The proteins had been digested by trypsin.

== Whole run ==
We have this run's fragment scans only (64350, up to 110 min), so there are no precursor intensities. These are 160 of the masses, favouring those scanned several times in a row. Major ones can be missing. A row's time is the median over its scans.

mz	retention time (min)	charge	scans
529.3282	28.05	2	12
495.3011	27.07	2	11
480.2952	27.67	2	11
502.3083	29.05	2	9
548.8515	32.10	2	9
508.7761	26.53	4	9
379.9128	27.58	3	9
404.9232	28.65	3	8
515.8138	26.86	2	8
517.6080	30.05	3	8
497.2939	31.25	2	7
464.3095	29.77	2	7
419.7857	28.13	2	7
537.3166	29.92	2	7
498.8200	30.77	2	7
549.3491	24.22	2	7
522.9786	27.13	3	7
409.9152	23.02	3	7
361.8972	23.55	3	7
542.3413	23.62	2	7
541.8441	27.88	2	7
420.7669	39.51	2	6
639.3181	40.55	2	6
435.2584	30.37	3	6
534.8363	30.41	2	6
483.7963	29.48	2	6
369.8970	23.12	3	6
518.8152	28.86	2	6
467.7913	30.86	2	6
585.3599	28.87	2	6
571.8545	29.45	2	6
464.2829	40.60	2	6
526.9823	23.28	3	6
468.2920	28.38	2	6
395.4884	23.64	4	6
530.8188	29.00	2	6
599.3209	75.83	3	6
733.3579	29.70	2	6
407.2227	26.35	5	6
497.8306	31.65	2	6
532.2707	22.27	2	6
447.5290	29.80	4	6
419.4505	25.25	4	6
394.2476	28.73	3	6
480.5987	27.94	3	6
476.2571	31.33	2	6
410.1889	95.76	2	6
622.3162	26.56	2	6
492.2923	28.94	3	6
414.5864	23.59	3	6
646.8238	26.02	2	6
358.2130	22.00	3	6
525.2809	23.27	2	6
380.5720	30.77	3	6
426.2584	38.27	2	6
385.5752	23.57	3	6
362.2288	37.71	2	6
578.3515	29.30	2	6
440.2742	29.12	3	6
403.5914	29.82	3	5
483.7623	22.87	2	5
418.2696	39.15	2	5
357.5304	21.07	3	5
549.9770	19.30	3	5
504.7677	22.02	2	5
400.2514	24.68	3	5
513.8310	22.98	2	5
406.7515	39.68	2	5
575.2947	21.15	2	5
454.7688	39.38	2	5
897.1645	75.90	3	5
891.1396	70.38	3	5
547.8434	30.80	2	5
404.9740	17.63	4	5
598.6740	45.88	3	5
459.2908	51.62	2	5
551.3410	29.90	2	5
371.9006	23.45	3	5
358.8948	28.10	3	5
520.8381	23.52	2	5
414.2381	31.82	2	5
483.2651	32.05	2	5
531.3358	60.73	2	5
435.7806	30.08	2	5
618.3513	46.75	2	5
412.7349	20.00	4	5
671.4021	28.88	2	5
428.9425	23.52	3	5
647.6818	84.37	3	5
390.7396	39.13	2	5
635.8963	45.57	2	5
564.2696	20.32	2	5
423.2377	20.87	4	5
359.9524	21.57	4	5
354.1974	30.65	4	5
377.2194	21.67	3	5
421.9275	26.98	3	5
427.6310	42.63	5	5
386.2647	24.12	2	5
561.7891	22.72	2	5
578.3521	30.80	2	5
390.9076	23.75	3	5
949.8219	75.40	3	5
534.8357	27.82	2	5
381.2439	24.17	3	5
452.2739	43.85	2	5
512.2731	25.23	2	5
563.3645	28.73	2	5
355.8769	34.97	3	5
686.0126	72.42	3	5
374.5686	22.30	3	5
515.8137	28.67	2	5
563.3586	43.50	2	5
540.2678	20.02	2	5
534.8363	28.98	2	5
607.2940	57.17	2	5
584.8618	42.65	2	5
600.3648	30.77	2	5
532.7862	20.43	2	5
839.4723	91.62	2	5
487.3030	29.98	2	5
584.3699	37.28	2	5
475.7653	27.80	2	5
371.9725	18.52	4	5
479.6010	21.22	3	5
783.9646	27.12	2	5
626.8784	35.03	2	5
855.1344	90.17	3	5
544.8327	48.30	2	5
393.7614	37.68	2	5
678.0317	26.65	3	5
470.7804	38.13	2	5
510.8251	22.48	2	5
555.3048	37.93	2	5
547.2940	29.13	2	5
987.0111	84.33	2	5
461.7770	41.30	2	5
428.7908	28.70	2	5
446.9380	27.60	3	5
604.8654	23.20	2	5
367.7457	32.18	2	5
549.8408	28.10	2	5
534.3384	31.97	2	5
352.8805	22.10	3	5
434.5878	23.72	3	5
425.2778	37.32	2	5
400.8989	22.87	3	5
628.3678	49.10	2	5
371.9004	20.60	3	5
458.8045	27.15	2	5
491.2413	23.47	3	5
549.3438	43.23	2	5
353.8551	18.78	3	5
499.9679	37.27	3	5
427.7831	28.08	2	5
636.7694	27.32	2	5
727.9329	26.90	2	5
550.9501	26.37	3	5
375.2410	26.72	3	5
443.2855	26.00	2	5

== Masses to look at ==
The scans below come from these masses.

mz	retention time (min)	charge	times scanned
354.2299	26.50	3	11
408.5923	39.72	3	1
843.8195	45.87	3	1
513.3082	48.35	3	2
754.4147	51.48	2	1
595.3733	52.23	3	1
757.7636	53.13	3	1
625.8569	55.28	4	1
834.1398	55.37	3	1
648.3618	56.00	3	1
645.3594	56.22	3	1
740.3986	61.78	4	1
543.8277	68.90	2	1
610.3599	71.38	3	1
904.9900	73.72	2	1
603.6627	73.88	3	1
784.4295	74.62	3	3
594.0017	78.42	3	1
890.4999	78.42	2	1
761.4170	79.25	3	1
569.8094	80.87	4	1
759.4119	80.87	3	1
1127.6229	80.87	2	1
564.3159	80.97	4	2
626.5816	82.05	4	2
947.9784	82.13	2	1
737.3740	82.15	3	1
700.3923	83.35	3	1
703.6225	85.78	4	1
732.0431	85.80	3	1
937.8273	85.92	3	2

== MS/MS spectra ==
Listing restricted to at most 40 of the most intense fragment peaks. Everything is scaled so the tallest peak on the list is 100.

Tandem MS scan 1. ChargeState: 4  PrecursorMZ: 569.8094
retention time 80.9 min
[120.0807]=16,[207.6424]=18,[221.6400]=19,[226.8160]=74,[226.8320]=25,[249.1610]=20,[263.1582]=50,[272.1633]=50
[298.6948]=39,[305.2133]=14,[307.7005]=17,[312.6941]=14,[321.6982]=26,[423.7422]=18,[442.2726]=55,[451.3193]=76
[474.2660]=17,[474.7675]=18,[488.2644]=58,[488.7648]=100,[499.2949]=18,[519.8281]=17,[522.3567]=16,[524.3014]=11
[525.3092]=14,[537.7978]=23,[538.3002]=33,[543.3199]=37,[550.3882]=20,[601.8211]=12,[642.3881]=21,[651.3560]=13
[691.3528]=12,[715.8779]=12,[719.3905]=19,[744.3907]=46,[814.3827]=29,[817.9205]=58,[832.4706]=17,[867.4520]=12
Peaks accounted for: F immonium 120.0807; b1++ 221.6400; b2-H2O++ 263.1582; b2++ 272.1633; tag ion 305.2133; b3-H2O++ 312.6941; b3++ 321.6982; b5++ 423.7422; b1+ 442.2726; y1+ 451.3193; b6++ 488.2644; b2-H2O+ 525.3092; b7++ 537.7978; b2+ 543.3199; y2+ 550.3882; y8++ 601.8211; b3+ 642.3881; y9++ 651.3560; b10++ 691.3528; y10++ 715.8779; y11++ 744.3907; b12++ 814.3827; y12++ 817.9205; y13++ 867.4520
Peptide candidates: {"(+304.21)-HTVFGEVVEGMDVVK(+304.21) + a sodium ion in place of a proton (+21.982 Da) (site open)": 0.90}

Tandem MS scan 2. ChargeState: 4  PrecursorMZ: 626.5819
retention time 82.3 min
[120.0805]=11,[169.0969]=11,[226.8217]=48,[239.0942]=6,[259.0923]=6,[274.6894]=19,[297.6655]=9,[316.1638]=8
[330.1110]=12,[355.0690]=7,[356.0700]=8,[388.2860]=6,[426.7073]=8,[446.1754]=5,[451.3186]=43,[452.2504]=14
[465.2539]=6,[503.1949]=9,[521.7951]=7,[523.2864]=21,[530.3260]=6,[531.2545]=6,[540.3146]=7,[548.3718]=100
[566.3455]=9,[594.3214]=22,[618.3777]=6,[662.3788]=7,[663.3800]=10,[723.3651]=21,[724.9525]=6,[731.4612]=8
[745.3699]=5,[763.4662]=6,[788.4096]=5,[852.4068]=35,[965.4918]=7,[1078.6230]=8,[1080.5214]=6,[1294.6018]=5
Peaks accounted for: F immonium 120.0805; PA internal 169.0969; EE internal 259.0923; y2++ 274.6894; PAF internal 316.1638; y1+ 451.3186; b1+ 452.2504; b2+ 523.2864; b3-CH4SO+ 530.3260; PAFSQ internal 531.2545; y2+ 548.3718; b3+ 594.3214; b4+ 723.3651; y4+ 763.4662; b5-CH4SO+ 788.4096; b5+ 852.4068; b6+ 965.4918; y7+ 1078.6230; b7+ 1080.5214; b9-H2O+ 1294.6018
Peptide candidates: {"(+304.21)-M(+15.99)AAEEIDMTLPAFSQPK(+304.21)": 0.99}

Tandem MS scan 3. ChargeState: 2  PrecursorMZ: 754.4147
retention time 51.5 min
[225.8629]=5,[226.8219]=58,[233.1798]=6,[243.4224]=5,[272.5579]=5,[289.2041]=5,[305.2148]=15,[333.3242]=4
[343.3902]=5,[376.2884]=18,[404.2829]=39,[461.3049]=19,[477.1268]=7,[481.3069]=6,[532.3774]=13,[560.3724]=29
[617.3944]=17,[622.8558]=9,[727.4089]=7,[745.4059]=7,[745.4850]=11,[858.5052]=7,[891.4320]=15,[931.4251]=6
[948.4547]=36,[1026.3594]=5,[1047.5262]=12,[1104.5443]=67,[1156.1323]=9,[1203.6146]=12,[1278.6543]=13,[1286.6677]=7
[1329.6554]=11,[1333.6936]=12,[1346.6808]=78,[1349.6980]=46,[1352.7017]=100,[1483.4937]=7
Peaks accounted for: tag ion 305.2148; a1+ 376.2884; b1+ 404.2829; b2+ 461.3049; a3+ 532.3774; b3+ 560.3724; b4+ 617.3944; p-H2O++ 745.4059; b7+ 858.5052; y8+ 891.4320; y9-NH3+ 931.4251; y9+ 948.4547; y10+ 1047.5262; y11+ 1104.5443
Peptide candidates: {"(+304.21)-VGVGPGSIC(+57.02)TTR": 0.99}

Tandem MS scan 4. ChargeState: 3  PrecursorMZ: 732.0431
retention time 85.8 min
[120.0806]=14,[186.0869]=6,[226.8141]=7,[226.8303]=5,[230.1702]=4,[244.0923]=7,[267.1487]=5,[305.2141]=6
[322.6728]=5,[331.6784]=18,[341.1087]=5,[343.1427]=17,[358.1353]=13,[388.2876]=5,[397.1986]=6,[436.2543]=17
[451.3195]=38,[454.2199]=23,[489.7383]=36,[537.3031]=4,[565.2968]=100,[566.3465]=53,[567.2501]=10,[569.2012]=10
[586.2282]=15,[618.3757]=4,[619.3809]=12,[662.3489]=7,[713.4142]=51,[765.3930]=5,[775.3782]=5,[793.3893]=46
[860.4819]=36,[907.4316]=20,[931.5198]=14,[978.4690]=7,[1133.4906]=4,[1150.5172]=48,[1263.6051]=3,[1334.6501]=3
Peaks accounted for: F immonium 120.0806; NA internal 186.0869; AGD internal 244.0923; tag ion 305.2141; PMN internal 343.1427; NAGD internal 358.1353; b1+ 436.2543; y1+ 451.3195; a2+ 537.3031; b2+ 565.2968; y2+ 566.3465; PMNAGD internal 586.2282; b3+ 662.3489; y3+ 713.4142; a4+ 765.3930; b4-H2O+ 775.3782; b4+ 793.3893; y4+ 860.4819; b5+ 907.4316; y5+ 931.5198; b6+ 978.4690; b8-NH3+ 1133.4906; b8+ 1150.5172; b9+ 1263.6051; b10+ 1334.6501
Peptide candidates: {"(+304.21)-MEPMNAGDLAFFDK(+304.21)": 0.50, "(+304.21)-MEPMNAGDIAFFDK(+304.21)": 0.50}
The sequence fits with Ile and with Leu.

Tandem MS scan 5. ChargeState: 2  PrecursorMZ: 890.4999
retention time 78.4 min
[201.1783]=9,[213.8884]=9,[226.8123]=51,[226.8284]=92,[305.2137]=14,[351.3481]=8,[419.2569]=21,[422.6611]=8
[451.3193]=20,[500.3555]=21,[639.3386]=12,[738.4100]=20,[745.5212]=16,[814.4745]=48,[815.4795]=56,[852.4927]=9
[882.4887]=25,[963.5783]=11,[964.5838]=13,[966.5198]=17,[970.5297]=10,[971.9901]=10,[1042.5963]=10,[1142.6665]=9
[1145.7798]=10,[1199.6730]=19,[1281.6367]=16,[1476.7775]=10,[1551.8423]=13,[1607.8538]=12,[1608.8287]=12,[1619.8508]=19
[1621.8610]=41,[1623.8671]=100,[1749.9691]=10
Peaks accounted for: tag ion 305.2137; b1+ 419.2569; y4+ 500.3555; b3+ 639.3386; b4+ 738.4100; y7+ 814.4745; b6+ 966.5198; y9+ 1042.5963
Peptide candidates: {"(+304.21)-NYGVLDANELVLR": 0.90}

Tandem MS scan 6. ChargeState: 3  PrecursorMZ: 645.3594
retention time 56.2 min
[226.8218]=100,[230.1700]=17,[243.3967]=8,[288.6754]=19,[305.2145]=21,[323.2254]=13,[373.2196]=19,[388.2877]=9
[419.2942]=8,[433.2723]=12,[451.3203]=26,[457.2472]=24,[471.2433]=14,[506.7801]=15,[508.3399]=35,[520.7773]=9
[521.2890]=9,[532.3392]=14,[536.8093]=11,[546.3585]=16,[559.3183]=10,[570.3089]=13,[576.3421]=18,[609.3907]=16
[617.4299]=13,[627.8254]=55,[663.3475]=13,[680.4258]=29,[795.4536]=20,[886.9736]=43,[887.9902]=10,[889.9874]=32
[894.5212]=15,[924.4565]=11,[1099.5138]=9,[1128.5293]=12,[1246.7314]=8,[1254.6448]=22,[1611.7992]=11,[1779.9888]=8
Peaks accounted for: b2++ 288.6754; tag ion 305.2145; y1+ 451.3203; b4++ 471.2433; y2+ 508.3399; b5++ 520.7773; b2-NH3+ 559.3183; b6++ 570.3089; b2+ 576.3421; y3+ 609.3907; b7++ 627.8254; b8++ 663.3475; y4+ 680.4258; y5+ 795.4536; y6+ 894.5212; b4-NH3+ 924.4565; b7+ 1254.6448
Peptide candidates: {"(+304.21)-RDW(+15.99)YVVDATGK(+304.21)": 0.75}

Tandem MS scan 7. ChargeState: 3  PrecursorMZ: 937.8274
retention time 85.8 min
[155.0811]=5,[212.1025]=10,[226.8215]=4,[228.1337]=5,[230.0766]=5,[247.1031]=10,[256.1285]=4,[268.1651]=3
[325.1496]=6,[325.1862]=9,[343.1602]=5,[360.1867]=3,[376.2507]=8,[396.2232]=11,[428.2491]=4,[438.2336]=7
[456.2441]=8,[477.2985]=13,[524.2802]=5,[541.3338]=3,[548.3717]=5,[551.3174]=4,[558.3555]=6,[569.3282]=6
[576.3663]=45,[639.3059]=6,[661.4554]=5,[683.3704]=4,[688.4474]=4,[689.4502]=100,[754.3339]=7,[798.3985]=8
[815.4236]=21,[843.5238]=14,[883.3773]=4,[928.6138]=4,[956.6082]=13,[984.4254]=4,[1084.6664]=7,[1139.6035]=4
Peaks accounted for: PG internal 155.0811; PN internal 212.1025; NL internal 228.1337; y2-NH3+ 230.0766; y2+ 247.1031; PGT internal 256.1285; LPG internal 268.1651; PNL internal 325.1862; y3-NH3+ 343.1602; y3+ 360.1867; b1+ 376.2507; PGLQ internal 396.2232; SLLN internal 428.2491; y4-NH3+ 456.2441; b2+ 477.2985; PGLQQ internal 524.2802; a3+ 548.3717; b3-H2O+ 558.3555; PGTSLL internal 569.3282; b3+ 576.3663; PGLQQD internal 639.3059; a4+ 661.4554; b4+ 689.4502; y8-NH3+ 798.3985; y8+ 815.4236; b6+ 843.5238; a7+ 928.6138; b7+ 956.6082; b8+ 1084.6664; y11+ 1139.6035
Peptide candidates: {"(+304.21)-ATVLPGLQQDDETPNLPGTSLLNN": 0.90}

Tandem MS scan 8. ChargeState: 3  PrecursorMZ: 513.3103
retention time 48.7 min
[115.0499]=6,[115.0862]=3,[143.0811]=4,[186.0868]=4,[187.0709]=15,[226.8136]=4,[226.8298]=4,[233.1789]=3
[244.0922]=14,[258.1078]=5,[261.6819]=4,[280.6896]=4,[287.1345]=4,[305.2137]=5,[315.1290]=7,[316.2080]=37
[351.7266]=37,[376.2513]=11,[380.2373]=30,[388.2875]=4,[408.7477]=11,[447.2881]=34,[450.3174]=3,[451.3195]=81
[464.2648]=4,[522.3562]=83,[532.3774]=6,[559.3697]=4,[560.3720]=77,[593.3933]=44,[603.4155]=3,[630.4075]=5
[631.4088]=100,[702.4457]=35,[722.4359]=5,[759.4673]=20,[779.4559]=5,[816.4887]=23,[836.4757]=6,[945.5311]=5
Peaks accounted for: GG internal 115.0499; AA-CO internal 115.0862; AA internal 143.0811; AGG internal 186.0868; GE internal 187.0709; GGE internal 244.0922; GEA internal 258.1078; y2++ 261.6819; tag ion 305.2137; AGGE internal 315.1290; b1+ 376.2513; b2+ 447.2881; y1+ 451.3195; y2+ 522.3562; a3+ 532.3774; b3+ 560.3720; y3+ 593.3933; a4+ 603.4155; b4+ 631.4088; b5+ 702.4457; y4+ 722.4359; b6+ 759.4673; y5+ 779.4559; b7+ 816.4887; y6+ 836.4757; b8+ 945.5311
Peptide candidates: {"(+304.21)-AALAAGGEAAK(+304.21)": 0.99}

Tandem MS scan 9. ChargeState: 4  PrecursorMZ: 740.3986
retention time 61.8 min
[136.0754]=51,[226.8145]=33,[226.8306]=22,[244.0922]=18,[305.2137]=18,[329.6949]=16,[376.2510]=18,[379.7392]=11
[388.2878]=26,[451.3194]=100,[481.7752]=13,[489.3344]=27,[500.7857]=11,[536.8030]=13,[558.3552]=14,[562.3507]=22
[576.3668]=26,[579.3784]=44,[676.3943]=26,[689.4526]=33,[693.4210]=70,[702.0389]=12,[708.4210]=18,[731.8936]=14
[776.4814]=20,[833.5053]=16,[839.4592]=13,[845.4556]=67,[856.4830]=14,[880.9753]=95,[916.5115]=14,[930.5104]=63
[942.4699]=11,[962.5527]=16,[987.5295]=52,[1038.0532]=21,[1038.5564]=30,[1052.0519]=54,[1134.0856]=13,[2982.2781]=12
Peaks accounted for: Y immonium 136.0754; NE internal 244.0922; tag ion 305.2137; b1+ 376.2510; y1+ 451.3194; b2+ 489.3344; b3-H2O+ 558.3552; y2-NH3+ 562.3507; b3+ 576.3668; y2+ 579.3784; y3-NH3+ 676.3943; b4+ 689.4526; y3+ 693.4210; b5+ 776.4814; b6+ 833.5053; y4-NH3+ 839.4592; b14++ 845.4556; y4+ 856.4830; b15++ 880.9753; b16++ 930.5104; b7+ 962.5527; b17++ 987.5295; b18++ 1052.0519
Peptide candidates: {"(+304.21)-AISLSGEAQSGRIDAVNEYNQK(+304.21)": 0.99}

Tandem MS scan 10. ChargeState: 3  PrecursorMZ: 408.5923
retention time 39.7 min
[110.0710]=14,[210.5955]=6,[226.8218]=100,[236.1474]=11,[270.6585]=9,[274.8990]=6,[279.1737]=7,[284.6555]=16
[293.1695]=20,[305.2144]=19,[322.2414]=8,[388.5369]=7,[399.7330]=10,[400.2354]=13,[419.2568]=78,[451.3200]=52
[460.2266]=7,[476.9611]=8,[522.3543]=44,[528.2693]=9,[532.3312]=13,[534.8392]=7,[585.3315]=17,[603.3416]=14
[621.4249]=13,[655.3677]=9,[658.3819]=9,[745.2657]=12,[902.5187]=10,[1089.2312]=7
Peaks accounted for: no ion series assigned
Peptide candidates: no reliable match

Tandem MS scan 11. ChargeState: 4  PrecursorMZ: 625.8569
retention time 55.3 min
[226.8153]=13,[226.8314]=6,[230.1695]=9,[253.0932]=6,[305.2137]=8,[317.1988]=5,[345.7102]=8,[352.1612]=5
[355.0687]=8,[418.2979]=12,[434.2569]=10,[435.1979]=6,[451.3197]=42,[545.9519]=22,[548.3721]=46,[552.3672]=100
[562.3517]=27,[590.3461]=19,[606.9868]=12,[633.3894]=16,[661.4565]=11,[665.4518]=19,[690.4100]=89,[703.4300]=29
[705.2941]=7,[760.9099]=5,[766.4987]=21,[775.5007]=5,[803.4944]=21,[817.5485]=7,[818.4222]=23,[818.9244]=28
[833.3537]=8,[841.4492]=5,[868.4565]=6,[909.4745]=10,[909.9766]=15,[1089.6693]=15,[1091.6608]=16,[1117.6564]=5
Peaks accounted for: HD internal 253.0932; tag ion 305.2137; VHD internal 352.1612; b1+ 418.2979; y1+ 451.3197; b13+++ 545.9519; y2+ 552.3672; b3+ 562.3517; b4+ 633.3894; y3+ 665.4518; b5+ 690.4100; b12++ 760.9099; y4+ 766.4987; a6+ 775.5007; b6+ 803.4944; b13++ 818.4222; b13++ iso1 818.9244; b15-H2O++ 909.4745; b15-NH3++ 909.9766; y7+ 1117.6564
Peptide candidates: {"(+304.21)-ISGAGIQESHVHDVTITK(+304.21)": 0.99}

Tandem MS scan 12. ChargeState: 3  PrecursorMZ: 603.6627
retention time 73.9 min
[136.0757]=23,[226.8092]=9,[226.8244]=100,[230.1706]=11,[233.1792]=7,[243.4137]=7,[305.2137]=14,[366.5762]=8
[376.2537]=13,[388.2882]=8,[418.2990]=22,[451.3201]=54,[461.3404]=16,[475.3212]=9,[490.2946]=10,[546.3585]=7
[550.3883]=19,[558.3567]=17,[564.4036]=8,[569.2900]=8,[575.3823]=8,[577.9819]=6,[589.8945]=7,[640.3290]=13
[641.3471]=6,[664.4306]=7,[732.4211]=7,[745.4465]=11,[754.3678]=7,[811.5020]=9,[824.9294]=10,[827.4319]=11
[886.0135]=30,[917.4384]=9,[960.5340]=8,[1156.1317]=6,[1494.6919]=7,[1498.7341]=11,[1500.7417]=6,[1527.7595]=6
Peaks accounted for: Y immonium 136.0757; tag ion 305.2137; b1+ 418.2990; y1+ 451.3201; y2+ 550.3883; b2+ 569.2900; b3+ 640.3290; y3+ 664.4306; b4+ 754.3678; b5+ 917.4384
Peptide candidates: {"(+304.21)-LC(+47.98)ANYIDNVK(+304.21)": 0.90}

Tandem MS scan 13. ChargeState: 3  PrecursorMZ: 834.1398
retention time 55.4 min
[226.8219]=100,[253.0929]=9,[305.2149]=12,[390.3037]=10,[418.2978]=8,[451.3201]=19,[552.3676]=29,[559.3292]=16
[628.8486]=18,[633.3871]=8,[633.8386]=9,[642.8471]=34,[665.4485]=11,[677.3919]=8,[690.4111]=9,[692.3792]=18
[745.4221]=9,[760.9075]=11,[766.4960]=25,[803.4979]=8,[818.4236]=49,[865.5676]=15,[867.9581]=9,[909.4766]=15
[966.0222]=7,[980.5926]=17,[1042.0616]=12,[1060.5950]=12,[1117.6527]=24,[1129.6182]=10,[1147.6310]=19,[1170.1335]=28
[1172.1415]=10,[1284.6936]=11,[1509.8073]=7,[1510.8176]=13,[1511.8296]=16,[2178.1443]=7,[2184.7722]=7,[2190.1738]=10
Same neutral mass as scan 11, at another charge and at about the same time. The peaks in common include scan 11's b6+, b12++, b13++, y1+, y2+, y3+, y4+ and y7+.
Peaks accounted for: HD internal 253.0929; tag ion 305.2149; a1+ 390.3037; b1+ 418.2978; y1+ 451.3201; y2+ 552.3676; y7++ 559.3292; b4+ 633.3871; b10-H2O++ 633.8386; b10++ 642.8471; y3+ 665.4485; y9++ 677.3919; b5+ 690.4111; b11++ 692.3792; b12++ 760.9075; y4+ 766.4960; b6+ 803.4979; b13++ 818.4236; y5+ 865.5676; b14++ 867.9581; b15-H2O++ 909.4766; b16-H2O++ 966.0222; y6+ 980.5926; y17++ 1042.0616; b8+ 1060.5950; y7+ 1117.6527; b9-H2O+ 1129.6182; b9+ 1147.6310; b10+ 1284.6936
Peptide candidates: {"(+304.21)-ISGAGIQESHVHDVTITK(+304.21)": 0.99}

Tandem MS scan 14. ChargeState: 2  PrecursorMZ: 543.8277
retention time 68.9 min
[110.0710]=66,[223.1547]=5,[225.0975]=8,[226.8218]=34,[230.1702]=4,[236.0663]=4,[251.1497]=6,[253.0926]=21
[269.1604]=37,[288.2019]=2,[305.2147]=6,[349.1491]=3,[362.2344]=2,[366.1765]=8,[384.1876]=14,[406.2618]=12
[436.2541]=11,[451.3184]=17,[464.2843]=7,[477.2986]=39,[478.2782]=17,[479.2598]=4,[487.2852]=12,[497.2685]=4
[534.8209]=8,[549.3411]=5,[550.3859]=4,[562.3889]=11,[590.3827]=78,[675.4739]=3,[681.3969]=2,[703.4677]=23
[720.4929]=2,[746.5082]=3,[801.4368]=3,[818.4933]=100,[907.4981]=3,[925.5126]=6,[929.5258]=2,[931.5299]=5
Peaks accounted for: H immonium 110.0710; DH-CO internal 225.0975; y2-H2O+ 251.1497; DH internal 253.0926; y2+ 269.1604; tag ion 305.2147; y3-H2O+ 366.1765; y3+ 384.1876; b1+ 406.2618; b2+ 477.2986; b6++ 478.2782; y4-H2O+ 479.2598; y4+ 497.2685; p-H2O++ 534.8209; a3+ 562.3889; b3+ 590.3827; a4+ 675.4739; y6+ 681.3969; b4+ 703.4677; b5+ 818.4933
Peptide candidates: {"(+304.21)-TALIDHL": 0.99}

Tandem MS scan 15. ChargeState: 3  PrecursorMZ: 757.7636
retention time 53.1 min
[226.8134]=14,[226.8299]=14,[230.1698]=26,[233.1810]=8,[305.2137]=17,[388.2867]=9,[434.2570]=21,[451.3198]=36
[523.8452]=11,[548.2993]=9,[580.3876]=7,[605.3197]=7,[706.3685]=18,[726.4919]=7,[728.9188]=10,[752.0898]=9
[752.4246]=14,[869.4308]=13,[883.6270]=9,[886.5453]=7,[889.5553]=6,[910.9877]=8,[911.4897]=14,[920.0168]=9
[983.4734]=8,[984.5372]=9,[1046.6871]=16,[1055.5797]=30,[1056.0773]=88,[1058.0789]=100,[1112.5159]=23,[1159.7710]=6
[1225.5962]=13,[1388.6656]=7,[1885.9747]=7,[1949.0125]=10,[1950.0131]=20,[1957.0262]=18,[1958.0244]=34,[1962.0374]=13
Peaks accounted for: tag ion 305.2137; b1+ 434.2570; y1+ 451.3198; y3++ 523.8452; b2+ 548.2993; y4++ 580.3876; b3+ 605.3197; b4+ 706.3685; p-NH3+++ 752.0898; p-NH3+++ iso1 752.4246; b5+ 869.4308; y2+ 883.6270; b10++ 910.9877; b10++ iso1 911.4897; b6+ 983.4734; y3+ 1046.6871; b7+ 1112.5159; y4+ 1159.7710; b8+ 1225.5962; b9+ 1388.6656
Peptide candidates: {"(+304.21)-ENGTYNEIYK(+304.21)K(+304.21)": 0.99}

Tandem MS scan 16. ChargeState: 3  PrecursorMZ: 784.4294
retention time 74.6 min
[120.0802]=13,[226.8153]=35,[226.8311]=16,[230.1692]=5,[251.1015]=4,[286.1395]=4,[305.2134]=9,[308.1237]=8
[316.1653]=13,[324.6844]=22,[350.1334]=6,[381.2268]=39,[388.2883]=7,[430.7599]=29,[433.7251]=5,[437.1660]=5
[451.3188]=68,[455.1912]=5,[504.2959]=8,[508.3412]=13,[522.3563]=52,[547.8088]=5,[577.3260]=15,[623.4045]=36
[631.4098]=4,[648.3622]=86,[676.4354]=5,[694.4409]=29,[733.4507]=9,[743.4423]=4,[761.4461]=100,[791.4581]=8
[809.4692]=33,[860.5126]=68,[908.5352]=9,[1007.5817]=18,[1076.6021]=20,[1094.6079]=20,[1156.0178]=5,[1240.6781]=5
Peaks accounted for: F immonium 120.0802; SY internal 251.1015; GEV internal 286.1395; tag ion 305.2134; SYG internal 308.1237; YGE internal 350.1334; SYGE internal 437.1660; y1+ 451.3188; FSYG internal 455.1912; y2+ 522.3563; y8++ 547.8088; b3+ 577.3260; y3+ 623.4045; b4+ 648.3622; y4-H2O+ 676.4354; y4+ 694.4409; a5+ 733.4507; b5-H2O+ 743.4423; b5+ 761.4461; y5-H2O+ 791.4581; y5+ 809.4692; b6+ 860.5126; y6+ 908.5352; b7+ 1007.5817; b8-H2O+ 1076.6021; b8+ 1094.6079
Peptide candidates: {"(+304.21)-GTNAIVFSYGEVN(+0.98)ATAK(+304.21)": 0.98}

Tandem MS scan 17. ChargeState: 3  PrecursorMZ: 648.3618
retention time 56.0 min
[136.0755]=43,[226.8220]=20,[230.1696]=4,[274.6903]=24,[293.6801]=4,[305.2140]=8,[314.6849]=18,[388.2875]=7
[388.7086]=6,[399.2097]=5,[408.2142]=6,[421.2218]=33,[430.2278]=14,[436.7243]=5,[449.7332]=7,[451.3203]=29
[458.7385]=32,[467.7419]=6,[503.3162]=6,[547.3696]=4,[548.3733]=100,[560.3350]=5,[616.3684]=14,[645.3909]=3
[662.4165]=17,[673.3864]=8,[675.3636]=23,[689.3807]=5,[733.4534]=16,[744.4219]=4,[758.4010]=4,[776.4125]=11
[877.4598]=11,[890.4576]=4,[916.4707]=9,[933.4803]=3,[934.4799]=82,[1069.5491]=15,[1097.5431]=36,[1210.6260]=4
Peaks accounted for: Y immonium 136.0755; y2++ 274.6903; tag ion 305.2140; y1+ 451.3203; b2+ 503.3162; y2+ 548.3733; b3+ 560.3350; y3-NH3+ 645.3909; y3+ 662.4165; b4+ 675.3636; y4+ 733.4534; b5-H2O+ 758.4010; b5+ 776.4125; b6+ 877.4598; b7-H2O+ 916.4707; b7+ 934.4799; a8+ 1069.5491; b8+ 1097.5431; b9+ 1210.6260
Peptide candidates: {"(+304.21)-PTGDTTGYLANPK(+304.21)": 0.99}

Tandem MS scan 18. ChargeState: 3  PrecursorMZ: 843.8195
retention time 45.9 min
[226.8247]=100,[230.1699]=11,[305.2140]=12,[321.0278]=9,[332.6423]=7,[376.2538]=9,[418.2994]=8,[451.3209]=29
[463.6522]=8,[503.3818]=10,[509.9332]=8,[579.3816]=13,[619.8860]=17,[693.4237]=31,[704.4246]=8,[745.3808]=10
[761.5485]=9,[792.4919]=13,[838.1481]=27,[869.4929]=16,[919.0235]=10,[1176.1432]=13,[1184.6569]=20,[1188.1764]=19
Peaks accounted for: tag ion 305.2140; b1+ 376.2538; y1+ 451.3209; y2+ 579.3816; b6++ 619.8860; y3+ 693.4237; y4+ 792.4919; p-NH3+++ 838.1481; b10++ 869.4929; b11++ 919.0235
Peptide candidates: {"(+304.21)-ASTLK(+304.21)EQNEQVNQK(+304.21)": 0.90}

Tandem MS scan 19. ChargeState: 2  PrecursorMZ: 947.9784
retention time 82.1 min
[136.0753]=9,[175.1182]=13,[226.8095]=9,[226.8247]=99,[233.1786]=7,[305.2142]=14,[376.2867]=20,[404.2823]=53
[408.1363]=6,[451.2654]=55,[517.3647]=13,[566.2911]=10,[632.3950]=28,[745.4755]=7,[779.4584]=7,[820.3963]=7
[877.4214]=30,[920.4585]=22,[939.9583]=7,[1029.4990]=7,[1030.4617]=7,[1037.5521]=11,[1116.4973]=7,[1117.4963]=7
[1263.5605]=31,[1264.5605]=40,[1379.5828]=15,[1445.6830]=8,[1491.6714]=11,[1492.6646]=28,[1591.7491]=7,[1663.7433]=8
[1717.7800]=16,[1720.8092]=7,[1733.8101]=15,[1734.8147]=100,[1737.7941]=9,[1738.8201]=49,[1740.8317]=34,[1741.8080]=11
Peaks accounted for: Y immonium 136.0753; y1+ 175.1182; tag ion 305.2142; a1+ 376.2867; b1+ 404.2823; YED internal 408.1363; y3+ 451.2654; b2+ 517.3647; y4+ 566.2911; b3+ 632.3950; b4+ 779.4584; b7+ 1037.5521; y9+ 1116.4973; y9+ iso1 1117.4963; y10+ 1263.5605; y10+ iso1 1264.5605; y12+ 1491.6714
Peptide candidates: {"(+304.21)-VIDFSGNYEDYLR": 0.99}

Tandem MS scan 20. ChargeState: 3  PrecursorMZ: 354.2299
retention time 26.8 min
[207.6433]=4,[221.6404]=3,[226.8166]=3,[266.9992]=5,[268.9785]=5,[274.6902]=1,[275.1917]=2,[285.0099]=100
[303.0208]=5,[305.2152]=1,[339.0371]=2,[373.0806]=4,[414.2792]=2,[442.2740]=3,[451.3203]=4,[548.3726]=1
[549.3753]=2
Peaks accounted for: no ion series assigned
Peptide candidates: not identified

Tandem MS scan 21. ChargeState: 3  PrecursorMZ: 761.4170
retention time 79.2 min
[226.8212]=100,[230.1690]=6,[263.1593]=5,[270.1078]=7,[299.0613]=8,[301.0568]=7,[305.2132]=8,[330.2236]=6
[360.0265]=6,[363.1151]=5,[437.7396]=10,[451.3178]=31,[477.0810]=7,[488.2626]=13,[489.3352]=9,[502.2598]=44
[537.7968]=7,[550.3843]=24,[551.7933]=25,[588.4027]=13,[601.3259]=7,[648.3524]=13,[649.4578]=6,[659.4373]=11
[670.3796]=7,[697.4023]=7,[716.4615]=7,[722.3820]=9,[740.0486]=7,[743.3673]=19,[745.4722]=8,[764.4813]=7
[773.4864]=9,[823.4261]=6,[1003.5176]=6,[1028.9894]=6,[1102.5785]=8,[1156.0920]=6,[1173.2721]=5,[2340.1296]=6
Peaks accounted for: tag ion 305.2132; b5++ 437.7396; y1+ 451.3178; b6++ 502.2598; y2+ 550.3843; b7++ 551.7933; b8++ 601.3259; y3+ 649.4578; b3+ 670.3796; y4+ 764.4813; b6+ 1003.5176; b7+ 1102.5785
Peptide candidates: {"(+304.21)-HT(+27.99)VFGEVVEGMDVVK(+304.21)": 0.85}

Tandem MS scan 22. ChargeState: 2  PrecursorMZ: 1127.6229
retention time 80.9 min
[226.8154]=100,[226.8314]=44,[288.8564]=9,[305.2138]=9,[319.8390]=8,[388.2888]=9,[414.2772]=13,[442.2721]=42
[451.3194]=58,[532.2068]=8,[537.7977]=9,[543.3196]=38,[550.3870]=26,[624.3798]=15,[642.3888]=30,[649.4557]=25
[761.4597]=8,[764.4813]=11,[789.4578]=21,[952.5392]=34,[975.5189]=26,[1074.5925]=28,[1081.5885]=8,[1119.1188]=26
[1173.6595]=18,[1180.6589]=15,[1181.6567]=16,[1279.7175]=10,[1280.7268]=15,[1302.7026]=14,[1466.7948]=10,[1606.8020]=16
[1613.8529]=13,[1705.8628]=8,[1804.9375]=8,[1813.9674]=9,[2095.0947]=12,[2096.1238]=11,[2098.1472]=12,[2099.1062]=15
Compared with scan 1, this peptide measures about 21.98 Da lighter. The peaks in common include that scan's b1+, b2+, b3+, b7++, y1+ and y2+.
Peaks accounted for: tag ion 305.2138; a1+ 414.2772; b1+ 442.2721; y1+ 451.3194; b7++ 537.7977; b2+ 543.3196; y2+ 550.3870; b3-H2O+ 624.3798; b3+ 642.3888; y3+ 649.4557; a4+ 761.4597; y4+ 764.4813; b4+ 789.4578; y6+ 952.5392; b6+ 975.5189; b7+ 1074.5925; y7+ 1081.5885; p-NH3++ 1119.1188; b8+ 1173.6595; y8+ 1180.6589; y8+ iso1 1181.6567; y9+ 1279.7175; y9+ iso1 1280.7268; b9+ 1302.7026
Peptide candidates: {"(+304.21)-HTVFGEVVEGMDVVK(+304.21)": 0.99}

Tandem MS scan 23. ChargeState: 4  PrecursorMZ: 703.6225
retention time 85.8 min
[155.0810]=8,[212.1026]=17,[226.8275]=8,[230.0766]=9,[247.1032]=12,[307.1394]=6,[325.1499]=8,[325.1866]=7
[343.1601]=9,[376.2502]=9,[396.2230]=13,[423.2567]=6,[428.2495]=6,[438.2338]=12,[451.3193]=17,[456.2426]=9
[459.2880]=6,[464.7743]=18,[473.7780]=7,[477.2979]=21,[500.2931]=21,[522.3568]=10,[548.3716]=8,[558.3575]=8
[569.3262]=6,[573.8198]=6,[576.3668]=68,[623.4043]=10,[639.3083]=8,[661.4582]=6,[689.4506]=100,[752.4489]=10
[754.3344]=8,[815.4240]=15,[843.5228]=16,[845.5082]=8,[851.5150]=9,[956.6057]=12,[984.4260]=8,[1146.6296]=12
The same neutral mass as scan 7, in a different charge state and at about the same time. Shared peaks include scan 7's b1+, b2+, b3+, b4+, b6+, b7+, y2+ and y8+.
Peaks accounted for: PG internal 155.0810; PN internal 212.1026; y2-NH3+ 230.0766; y2+ 247.1032; PNL internal 325.1866; y3-NH3+ 343.1601; b1+ 376.2502; PGLQ internal 396.2230; SLLN internal 428.2495; y4-NH3+ 456.2426; b2-H2O+ 459.2880; b2+ 477.2979; a3+ 548.3716; b3-H2O+ 558.3575; PGTSLL internal 569.3262; b3+ 576.3668; PGLQQD internal 639.3083; a4+ 661.4582; b4+ 689.4506; y8+ 815.4240; b6+ 843.5228; b7+ 956.6057
Peptide candidates: {"(+304.21)-ATVLPGLQQDDETPNLPGTSLLNN": 0.90}
Likely co-fragmented peptide: (+304.21)-LIDQATAEIVETAK(+304.21), charge 3, m/z 704.08; its peaks: y1+ 451.3193; y2+ 522.3568; y3+ 623.4043; y4+ 752.4489; b5+ 845.5082; y5+ 851.5150; b8+ 1146.6296

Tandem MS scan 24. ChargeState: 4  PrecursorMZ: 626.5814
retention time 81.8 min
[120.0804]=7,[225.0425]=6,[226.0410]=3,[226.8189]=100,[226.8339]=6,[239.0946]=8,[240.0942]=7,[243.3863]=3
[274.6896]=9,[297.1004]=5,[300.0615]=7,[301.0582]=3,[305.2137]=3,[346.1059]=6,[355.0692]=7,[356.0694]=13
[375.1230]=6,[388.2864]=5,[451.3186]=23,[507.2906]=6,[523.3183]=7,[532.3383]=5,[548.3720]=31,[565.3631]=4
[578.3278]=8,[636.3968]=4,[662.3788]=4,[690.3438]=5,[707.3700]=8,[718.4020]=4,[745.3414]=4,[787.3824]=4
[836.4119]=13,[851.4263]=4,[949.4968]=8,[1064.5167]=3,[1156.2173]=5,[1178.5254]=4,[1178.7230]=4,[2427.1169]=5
Same precursor as scan 2. A modification may sit on another residue here, which would move the fragments between the two sites. Shared peaks include that scan's y1+, y2+ and y2++.
Peaks accounted for: F immonium 120.0804; y2++ 274.6896; tag ion 305.2137; y1+ 451.3186; b2+ 507.2906; y2+ 548.3720; b3+ 578.3278; b4+ 707.3700; b5+ 836.4119; b6+ 949.4968; b7+ 1064.5167
Peptide candidates: {"(+304.21)-MAAEEIDM(+15.99)TLPAFSQPK(+304.21)": 0.99}

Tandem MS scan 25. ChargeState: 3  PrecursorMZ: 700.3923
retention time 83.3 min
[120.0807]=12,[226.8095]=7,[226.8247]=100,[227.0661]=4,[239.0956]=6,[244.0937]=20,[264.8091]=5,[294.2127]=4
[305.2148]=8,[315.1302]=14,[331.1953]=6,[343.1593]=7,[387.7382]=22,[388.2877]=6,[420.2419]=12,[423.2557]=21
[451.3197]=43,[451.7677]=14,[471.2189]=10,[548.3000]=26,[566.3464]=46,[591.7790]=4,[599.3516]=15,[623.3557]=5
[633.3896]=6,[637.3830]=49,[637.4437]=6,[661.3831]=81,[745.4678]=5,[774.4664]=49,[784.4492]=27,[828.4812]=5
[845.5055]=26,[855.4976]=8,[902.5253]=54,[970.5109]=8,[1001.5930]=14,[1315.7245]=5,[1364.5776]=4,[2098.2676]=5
Peaks accounted for: F immonium 120.0807; QD internal 244.0937; tag ion 305.2148; QDA internal 315.1302; VQD internal 343.1593; b1+ 420.2419; y1+ 451.3197; b2+ 548.3000; y2+ 566.3464; a3+ 633.3896; y3+ 637.3830; b3+ 661.3831; b4+ 774.4664; y4+ 784.4492; b5-NH3+ 828.4812; b5+ 845.5055; b6+ 902.5253; y6+ 970.5109; b7+ 1001.5930; b10+ 1315.7245
Peptide candidates: {"(+304.21)-DQLIAGVQDAFADK(+304.21)": 0.99}

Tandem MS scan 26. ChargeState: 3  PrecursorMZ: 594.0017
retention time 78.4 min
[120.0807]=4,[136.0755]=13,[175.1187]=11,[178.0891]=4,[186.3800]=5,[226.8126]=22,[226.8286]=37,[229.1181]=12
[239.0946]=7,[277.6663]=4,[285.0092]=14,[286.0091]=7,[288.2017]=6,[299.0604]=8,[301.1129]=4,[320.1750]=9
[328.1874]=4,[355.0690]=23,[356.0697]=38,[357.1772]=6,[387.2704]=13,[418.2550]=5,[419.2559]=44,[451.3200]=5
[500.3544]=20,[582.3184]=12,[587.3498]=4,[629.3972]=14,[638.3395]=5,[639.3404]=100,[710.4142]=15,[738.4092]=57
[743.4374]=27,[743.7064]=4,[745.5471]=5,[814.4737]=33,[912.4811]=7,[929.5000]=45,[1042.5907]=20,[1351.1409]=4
The same neutral mass as scan 5, in a different charge state and at about the same time. Recurring here: scan 5's b1+, b3+, b4+, y4+, y7+ and y9+.
Peaks accounted for: Y immonium 136.0755; y1+ 175.1187; LD internal 229.1181; y2+ 288.2017; DAN internal 301.1129; VLD internal 328.1874; NEL internal 357.1772; y3+ 387.2704; b1+ 419.2559; y4+ 500.3544; b2+ 582.3184; y5+ 629.3972; b3+ 639.3404; a4+ 710.4142; b4+ 738.4092; y6+ 743.4374; y7+ 814.4737; y8-NH3+ 912.4811; y8+ 929.5000; y9+ 1042.5907
Peptide candidates: {"(+304.21)-NYGVLDANELVLR": 0.99}

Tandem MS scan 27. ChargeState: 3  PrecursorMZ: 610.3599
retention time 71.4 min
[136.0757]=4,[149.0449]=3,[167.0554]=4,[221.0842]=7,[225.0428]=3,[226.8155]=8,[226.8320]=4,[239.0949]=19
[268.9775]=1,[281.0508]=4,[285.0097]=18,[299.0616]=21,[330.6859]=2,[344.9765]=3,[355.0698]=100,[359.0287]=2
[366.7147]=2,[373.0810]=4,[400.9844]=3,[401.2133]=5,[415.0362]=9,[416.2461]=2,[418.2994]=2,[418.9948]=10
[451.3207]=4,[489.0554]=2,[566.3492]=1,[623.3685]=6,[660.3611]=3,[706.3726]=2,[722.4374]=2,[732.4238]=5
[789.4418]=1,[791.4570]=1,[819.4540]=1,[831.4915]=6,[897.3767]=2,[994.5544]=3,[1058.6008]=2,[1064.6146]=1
Peaks accounted for: Y immonium 136.0757; b1+ 418.2994; y1+ 451.3207; y2+ 566.3492; y3+ 623.3685; y4+ 722.4374; b4+ 732.4238; b5+ 831.4915; b6+ 994.5544
Peptide candidates: {"(+304.21)-IEQGVYLVGDK(+304.21)": 0.90}

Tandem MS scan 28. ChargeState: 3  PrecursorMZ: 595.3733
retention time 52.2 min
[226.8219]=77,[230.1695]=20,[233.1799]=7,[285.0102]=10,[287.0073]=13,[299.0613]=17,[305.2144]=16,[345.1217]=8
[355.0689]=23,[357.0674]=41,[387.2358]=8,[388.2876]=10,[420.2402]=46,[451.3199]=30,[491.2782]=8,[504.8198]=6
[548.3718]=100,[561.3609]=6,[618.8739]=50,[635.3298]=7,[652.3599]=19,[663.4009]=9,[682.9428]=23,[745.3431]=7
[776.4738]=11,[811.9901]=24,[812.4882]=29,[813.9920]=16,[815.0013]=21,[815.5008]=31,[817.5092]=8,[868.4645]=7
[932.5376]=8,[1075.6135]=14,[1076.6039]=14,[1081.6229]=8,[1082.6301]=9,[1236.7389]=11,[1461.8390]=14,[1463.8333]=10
Peaks accounted for: tag ion 305.2144; b1+ 420.2402; y1+ 451.3199; b4++ 504.8198; y2+ 548.3718; b5++ 561.3609; b6++ 618.8739; y3+ 663.4009; y7++ 682.9428; y4+ 776.4738; b6+ 1236.7389
Peptide candidates: {"(+304.21)-N(+0.98)GVK(+304.21)IDPK(+304.21)": 0.98}

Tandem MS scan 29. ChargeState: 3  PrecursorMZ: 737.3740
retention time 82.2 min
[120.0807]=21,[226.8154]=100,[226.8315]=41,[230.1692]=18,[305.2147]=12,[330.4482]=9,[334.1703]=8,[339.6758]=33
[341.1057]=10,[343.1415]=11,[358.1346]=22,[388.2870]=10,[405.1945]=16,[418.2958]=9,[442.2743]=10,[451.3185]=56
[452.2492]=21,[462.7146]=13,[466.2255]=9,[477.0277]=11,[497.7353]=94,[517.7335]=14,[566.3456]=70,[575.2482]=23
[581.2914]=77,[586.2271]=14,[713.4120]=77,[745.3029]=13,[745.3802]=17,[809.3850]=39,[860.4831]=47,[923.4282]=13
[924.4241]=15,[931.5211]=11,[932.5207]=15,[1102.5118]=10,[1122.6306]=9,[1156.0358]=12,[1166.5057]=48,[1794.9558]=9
Peaks accounted for: F immonium 120.0807; tag ion 305.2147; PMN internal 343.1415; NAGD internal 358.1346; y1+ 451.3185; b1+ 452.2492; y2+ 566.3456; b2+ 581.2914; PMNAGD internal 586.2271; y3+ 713.4120; b4+ 809.3850; y4+ 860.4831; b5+ 923.4282; b5+ iso1 924.4241; y5+ 931.5211; b8-CH4SO+ 1102.5118; b8+ 1166.5057
Peptide candidates: {"(+304.21)-M(+15.99)EPMNAGDLAFFDK(+304.21)": 0.50, "(+304.21)-M(+15.99)EPMNAGDIAFFDK(+304.21)": 0.50}
The sequence fits with Ile and with Leu.

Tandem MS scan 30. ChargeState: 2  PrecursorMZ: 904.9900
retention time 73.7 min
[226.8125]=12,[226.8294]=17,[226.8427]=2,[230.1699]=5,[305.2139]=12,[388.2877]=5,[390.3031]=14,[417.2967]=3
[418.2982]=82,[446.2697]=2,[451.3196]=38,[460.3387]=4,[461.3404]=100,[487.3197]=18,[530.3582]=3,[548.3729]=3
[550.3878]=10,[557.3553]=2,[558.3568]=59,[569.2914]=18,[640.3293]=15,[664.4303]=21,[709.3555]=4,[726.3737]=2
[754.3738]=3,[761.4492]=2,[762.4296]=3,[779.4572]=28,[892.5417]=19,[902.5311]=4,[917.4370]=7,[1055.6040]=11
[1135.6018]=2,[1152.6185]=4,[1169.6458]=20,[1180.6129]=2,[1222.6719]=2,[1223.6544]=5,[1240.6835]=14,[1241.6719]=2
The same neutral mass as scan 12, at another charge and at about the same time. Recurring here: scan 12's b1+, b2+, b3+, b4+, b5+, y1+, y2+ and y3+.
Peaks accounted for: tag ion 305.2139; a1+ 390.3031; b1+ 418.2982; y1+ 451.3196; y2+ 550.3878; b2+ 569.2914; b3+ 640.3293; y3+ 664.4303; a4+ 726.3737; b4+ 754.3738; y4-H2O+ 761.4492; y4-NH3+ 762.4296; y4+ 779.4572; y5+ 892.5417; b5+ 917.4370; y6+ 1055.6040; y7-NH3+ 1152.6185; y7+ 1169.6458; y8-H2O+ 1222.6719; y8-NH3+ 1223.6544; y8+ 1240.6835
Peptide candidates: {"(+304.21)-LC(+47.98)ANYIDNVK(+304.21)": 0.90}

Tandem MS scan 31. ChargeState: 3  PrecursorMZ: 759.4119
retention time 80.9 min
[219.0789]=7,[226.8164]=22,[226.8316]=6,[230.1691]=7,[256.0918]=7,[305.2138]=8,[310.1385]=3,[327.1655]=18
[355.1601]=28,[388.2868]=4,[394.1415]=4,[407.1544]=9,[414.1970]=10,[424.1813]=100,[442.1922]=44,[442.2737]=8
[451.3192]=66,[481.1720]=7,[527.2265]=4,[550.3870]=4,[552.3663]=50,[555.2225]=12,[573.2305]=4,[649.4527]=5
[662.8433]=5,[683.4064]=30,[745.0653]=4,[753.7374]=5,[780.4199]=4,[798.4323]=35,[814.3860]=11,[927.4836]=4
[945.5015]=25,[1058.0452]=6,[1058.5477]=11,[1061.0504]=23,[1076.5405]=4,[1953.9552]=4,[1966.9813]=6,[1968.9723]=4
Peaks accounted for: tag ion 305.2138; b1+ 442.2737; y1+ 451.3192; y2+ 550.3870; y3+ 649.4527; b9++ 662.8433; p-NH3+++ 753.7374; b12++ 814.3860
Peptide candidates: {"(+304.21)-HTVFGEVVEGMDVVK(+304.21) with a sodium ion in place of a proton (+21.982 Da) (unlocalised)": 0.40}

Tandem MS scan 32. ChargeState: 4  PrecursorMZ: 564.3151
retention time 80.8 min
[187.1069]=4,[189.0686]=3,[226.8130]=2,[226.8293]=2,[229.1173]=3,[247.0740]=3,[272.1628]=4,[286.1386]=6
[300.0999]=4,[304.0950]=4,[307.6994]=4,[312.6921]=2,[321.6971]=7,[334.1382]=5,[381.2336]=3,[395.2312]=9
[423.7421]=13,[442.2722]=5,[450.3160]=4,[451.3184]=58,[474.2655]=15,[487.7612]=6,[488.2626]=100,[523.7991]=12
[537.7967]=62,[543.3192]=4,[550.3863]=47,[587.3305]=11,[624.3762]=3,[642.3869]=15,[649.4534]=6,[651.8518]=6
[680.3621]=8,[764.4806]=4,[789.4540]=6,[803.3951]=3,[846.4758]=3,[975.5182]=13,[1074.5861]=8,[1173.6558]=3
The same neutral mass as scan 22, in a different charge state and at about the same time. Recurring here: scan 22's b6+, b7+, b7++, b8+, y1+, y2+, y3+ and y4+.
Peaks accounted for: GM internal 189.0686; EV internal 229.1173; MD internal 247.0740; b2++ 272.1628; GEV internal 286.1386; GMD internal 304.0950; b3-H2O++ 312.6921; b3++ 321.6971; FGE internal 334.1382; b4++ 395.2312; b5++ 423.7421; b1+ 442.2722; y1+ 451.3184; b6++ 488.2626; b7++ 537.7967; b2+ 543.3192; y2+ 550.3863; b8++ 587.3305; b3-H2O+ 624.3762; b3+ 642.3869; y3+ 649.4534; b9++ 651.8518; b10++ 680.3621; y4+ 764.4806; b4+ 789.4540; b12++ 803.3951; b5+ 846.4758; b6+ 975.5182; b7+ 1074.5861; b8+ 1173.6558
Peptide candidates: {"(+304.21)-HTVFGEVVEGMDVVK(+304.21)": 0.99}

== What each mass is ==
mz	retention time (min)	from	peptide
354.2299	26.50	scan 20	unlabelled
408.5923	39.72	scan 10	unlabelled
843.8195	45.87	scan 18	(+304.21)-ASTLK(+304.21)EQNEQVNQK(+304.21)
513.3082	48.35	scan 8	(+304.21)-AALAAGGEAAK(+304.21)
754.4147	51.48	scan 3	(+304.21)-VGVGPGSIC(+57.02)TTR
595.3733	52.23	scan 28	(+304.21)-N(+0.98)GVK(+304.21)IDPK(+304.21)
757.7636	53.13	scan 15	(+304.21)-ENGTYNEIYK(+304.21)K(+304.21)
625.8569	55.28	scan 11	(+304.21)-ISGAGIQESHVHDVTITK(+304.21)
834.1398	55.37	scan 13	(+304.21)-ISGAGIQESHVHDVTITK(+304.21)
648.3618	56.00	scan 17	(+304.21)-PTGDTTGYLANPK(+304.21)
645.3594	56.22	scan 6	(+304.21)-RDW(+15.99)YVVDATGK(+304.21) (uncertain)
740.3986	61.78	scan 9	(+304.21)-AISLSGEAQSGRIDAVNEYNQK(+304.21)
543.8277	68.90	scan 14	(+304.21)-TALIDHL
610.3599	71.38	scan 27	(+304.21)-IEQGVYLVGDK(+304.21)
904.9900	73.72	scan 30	(+304.21)-LC(+47.98)ANYIDNVK(+304.21)
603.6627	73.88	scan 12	(+304.21)-LC(+47.98)ANYIDNVK(+304.21)
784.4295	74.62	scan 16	(+304.21)-GTNAIVFSYGEVN(+0.98)ATAK(+304.21)
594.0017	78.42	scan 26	(+304.21)-NYGVLDANELVLR
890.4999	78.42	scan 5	(+304.21)-NYGVLDANELVLR
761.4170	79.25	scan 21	(+304.21)-HT(+27.99)VFGEVVEGMDVVK(+304.21)
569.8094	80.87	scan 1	(+304.21)-HTVFGEVVEGMDVVK(+304.21) and a sodium ion in place of a proton (+21.982 Da), position not fixed by the fragments
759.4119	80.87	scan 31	(+304.21)-HTVFGEVVEGMDVVK(+304.21) with a sodium ion in place of a proton (+21.982 Da) (unlocalised) (only a guess)
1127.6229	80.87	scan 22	(+304.21)-HTVFGEVVEGMDVVK(+304.21)
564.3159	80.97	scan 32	(+304.21)-HTVFGEVVEGMDVVK(+304.21)
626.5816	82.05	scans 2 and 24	(+304.21)-M(+15.99)AAEEIDMTLPAFSQPK(+304.21)
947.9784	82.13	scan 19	(+304.21)-VIDFSGNYEDYLR
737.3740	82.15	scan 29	(+304.21)-M(+15.99)EPMNAGDLAFFDK(+304.21) (I or L uncertain)
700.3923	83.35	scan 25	(+304.21)-DQLIAGVQDAFADK(+304.21)
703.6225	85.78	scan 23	(+304.21)-ATVLPGLQQDDETPNLPGTSLLNN
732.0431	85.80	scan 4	(+304.21)-MEPMNAGDLAFFDK(+304.21) (I or L uncertain)
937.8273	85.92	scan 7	(+304.21)-ATVLPGLQQDDETPNLPGTSLLNN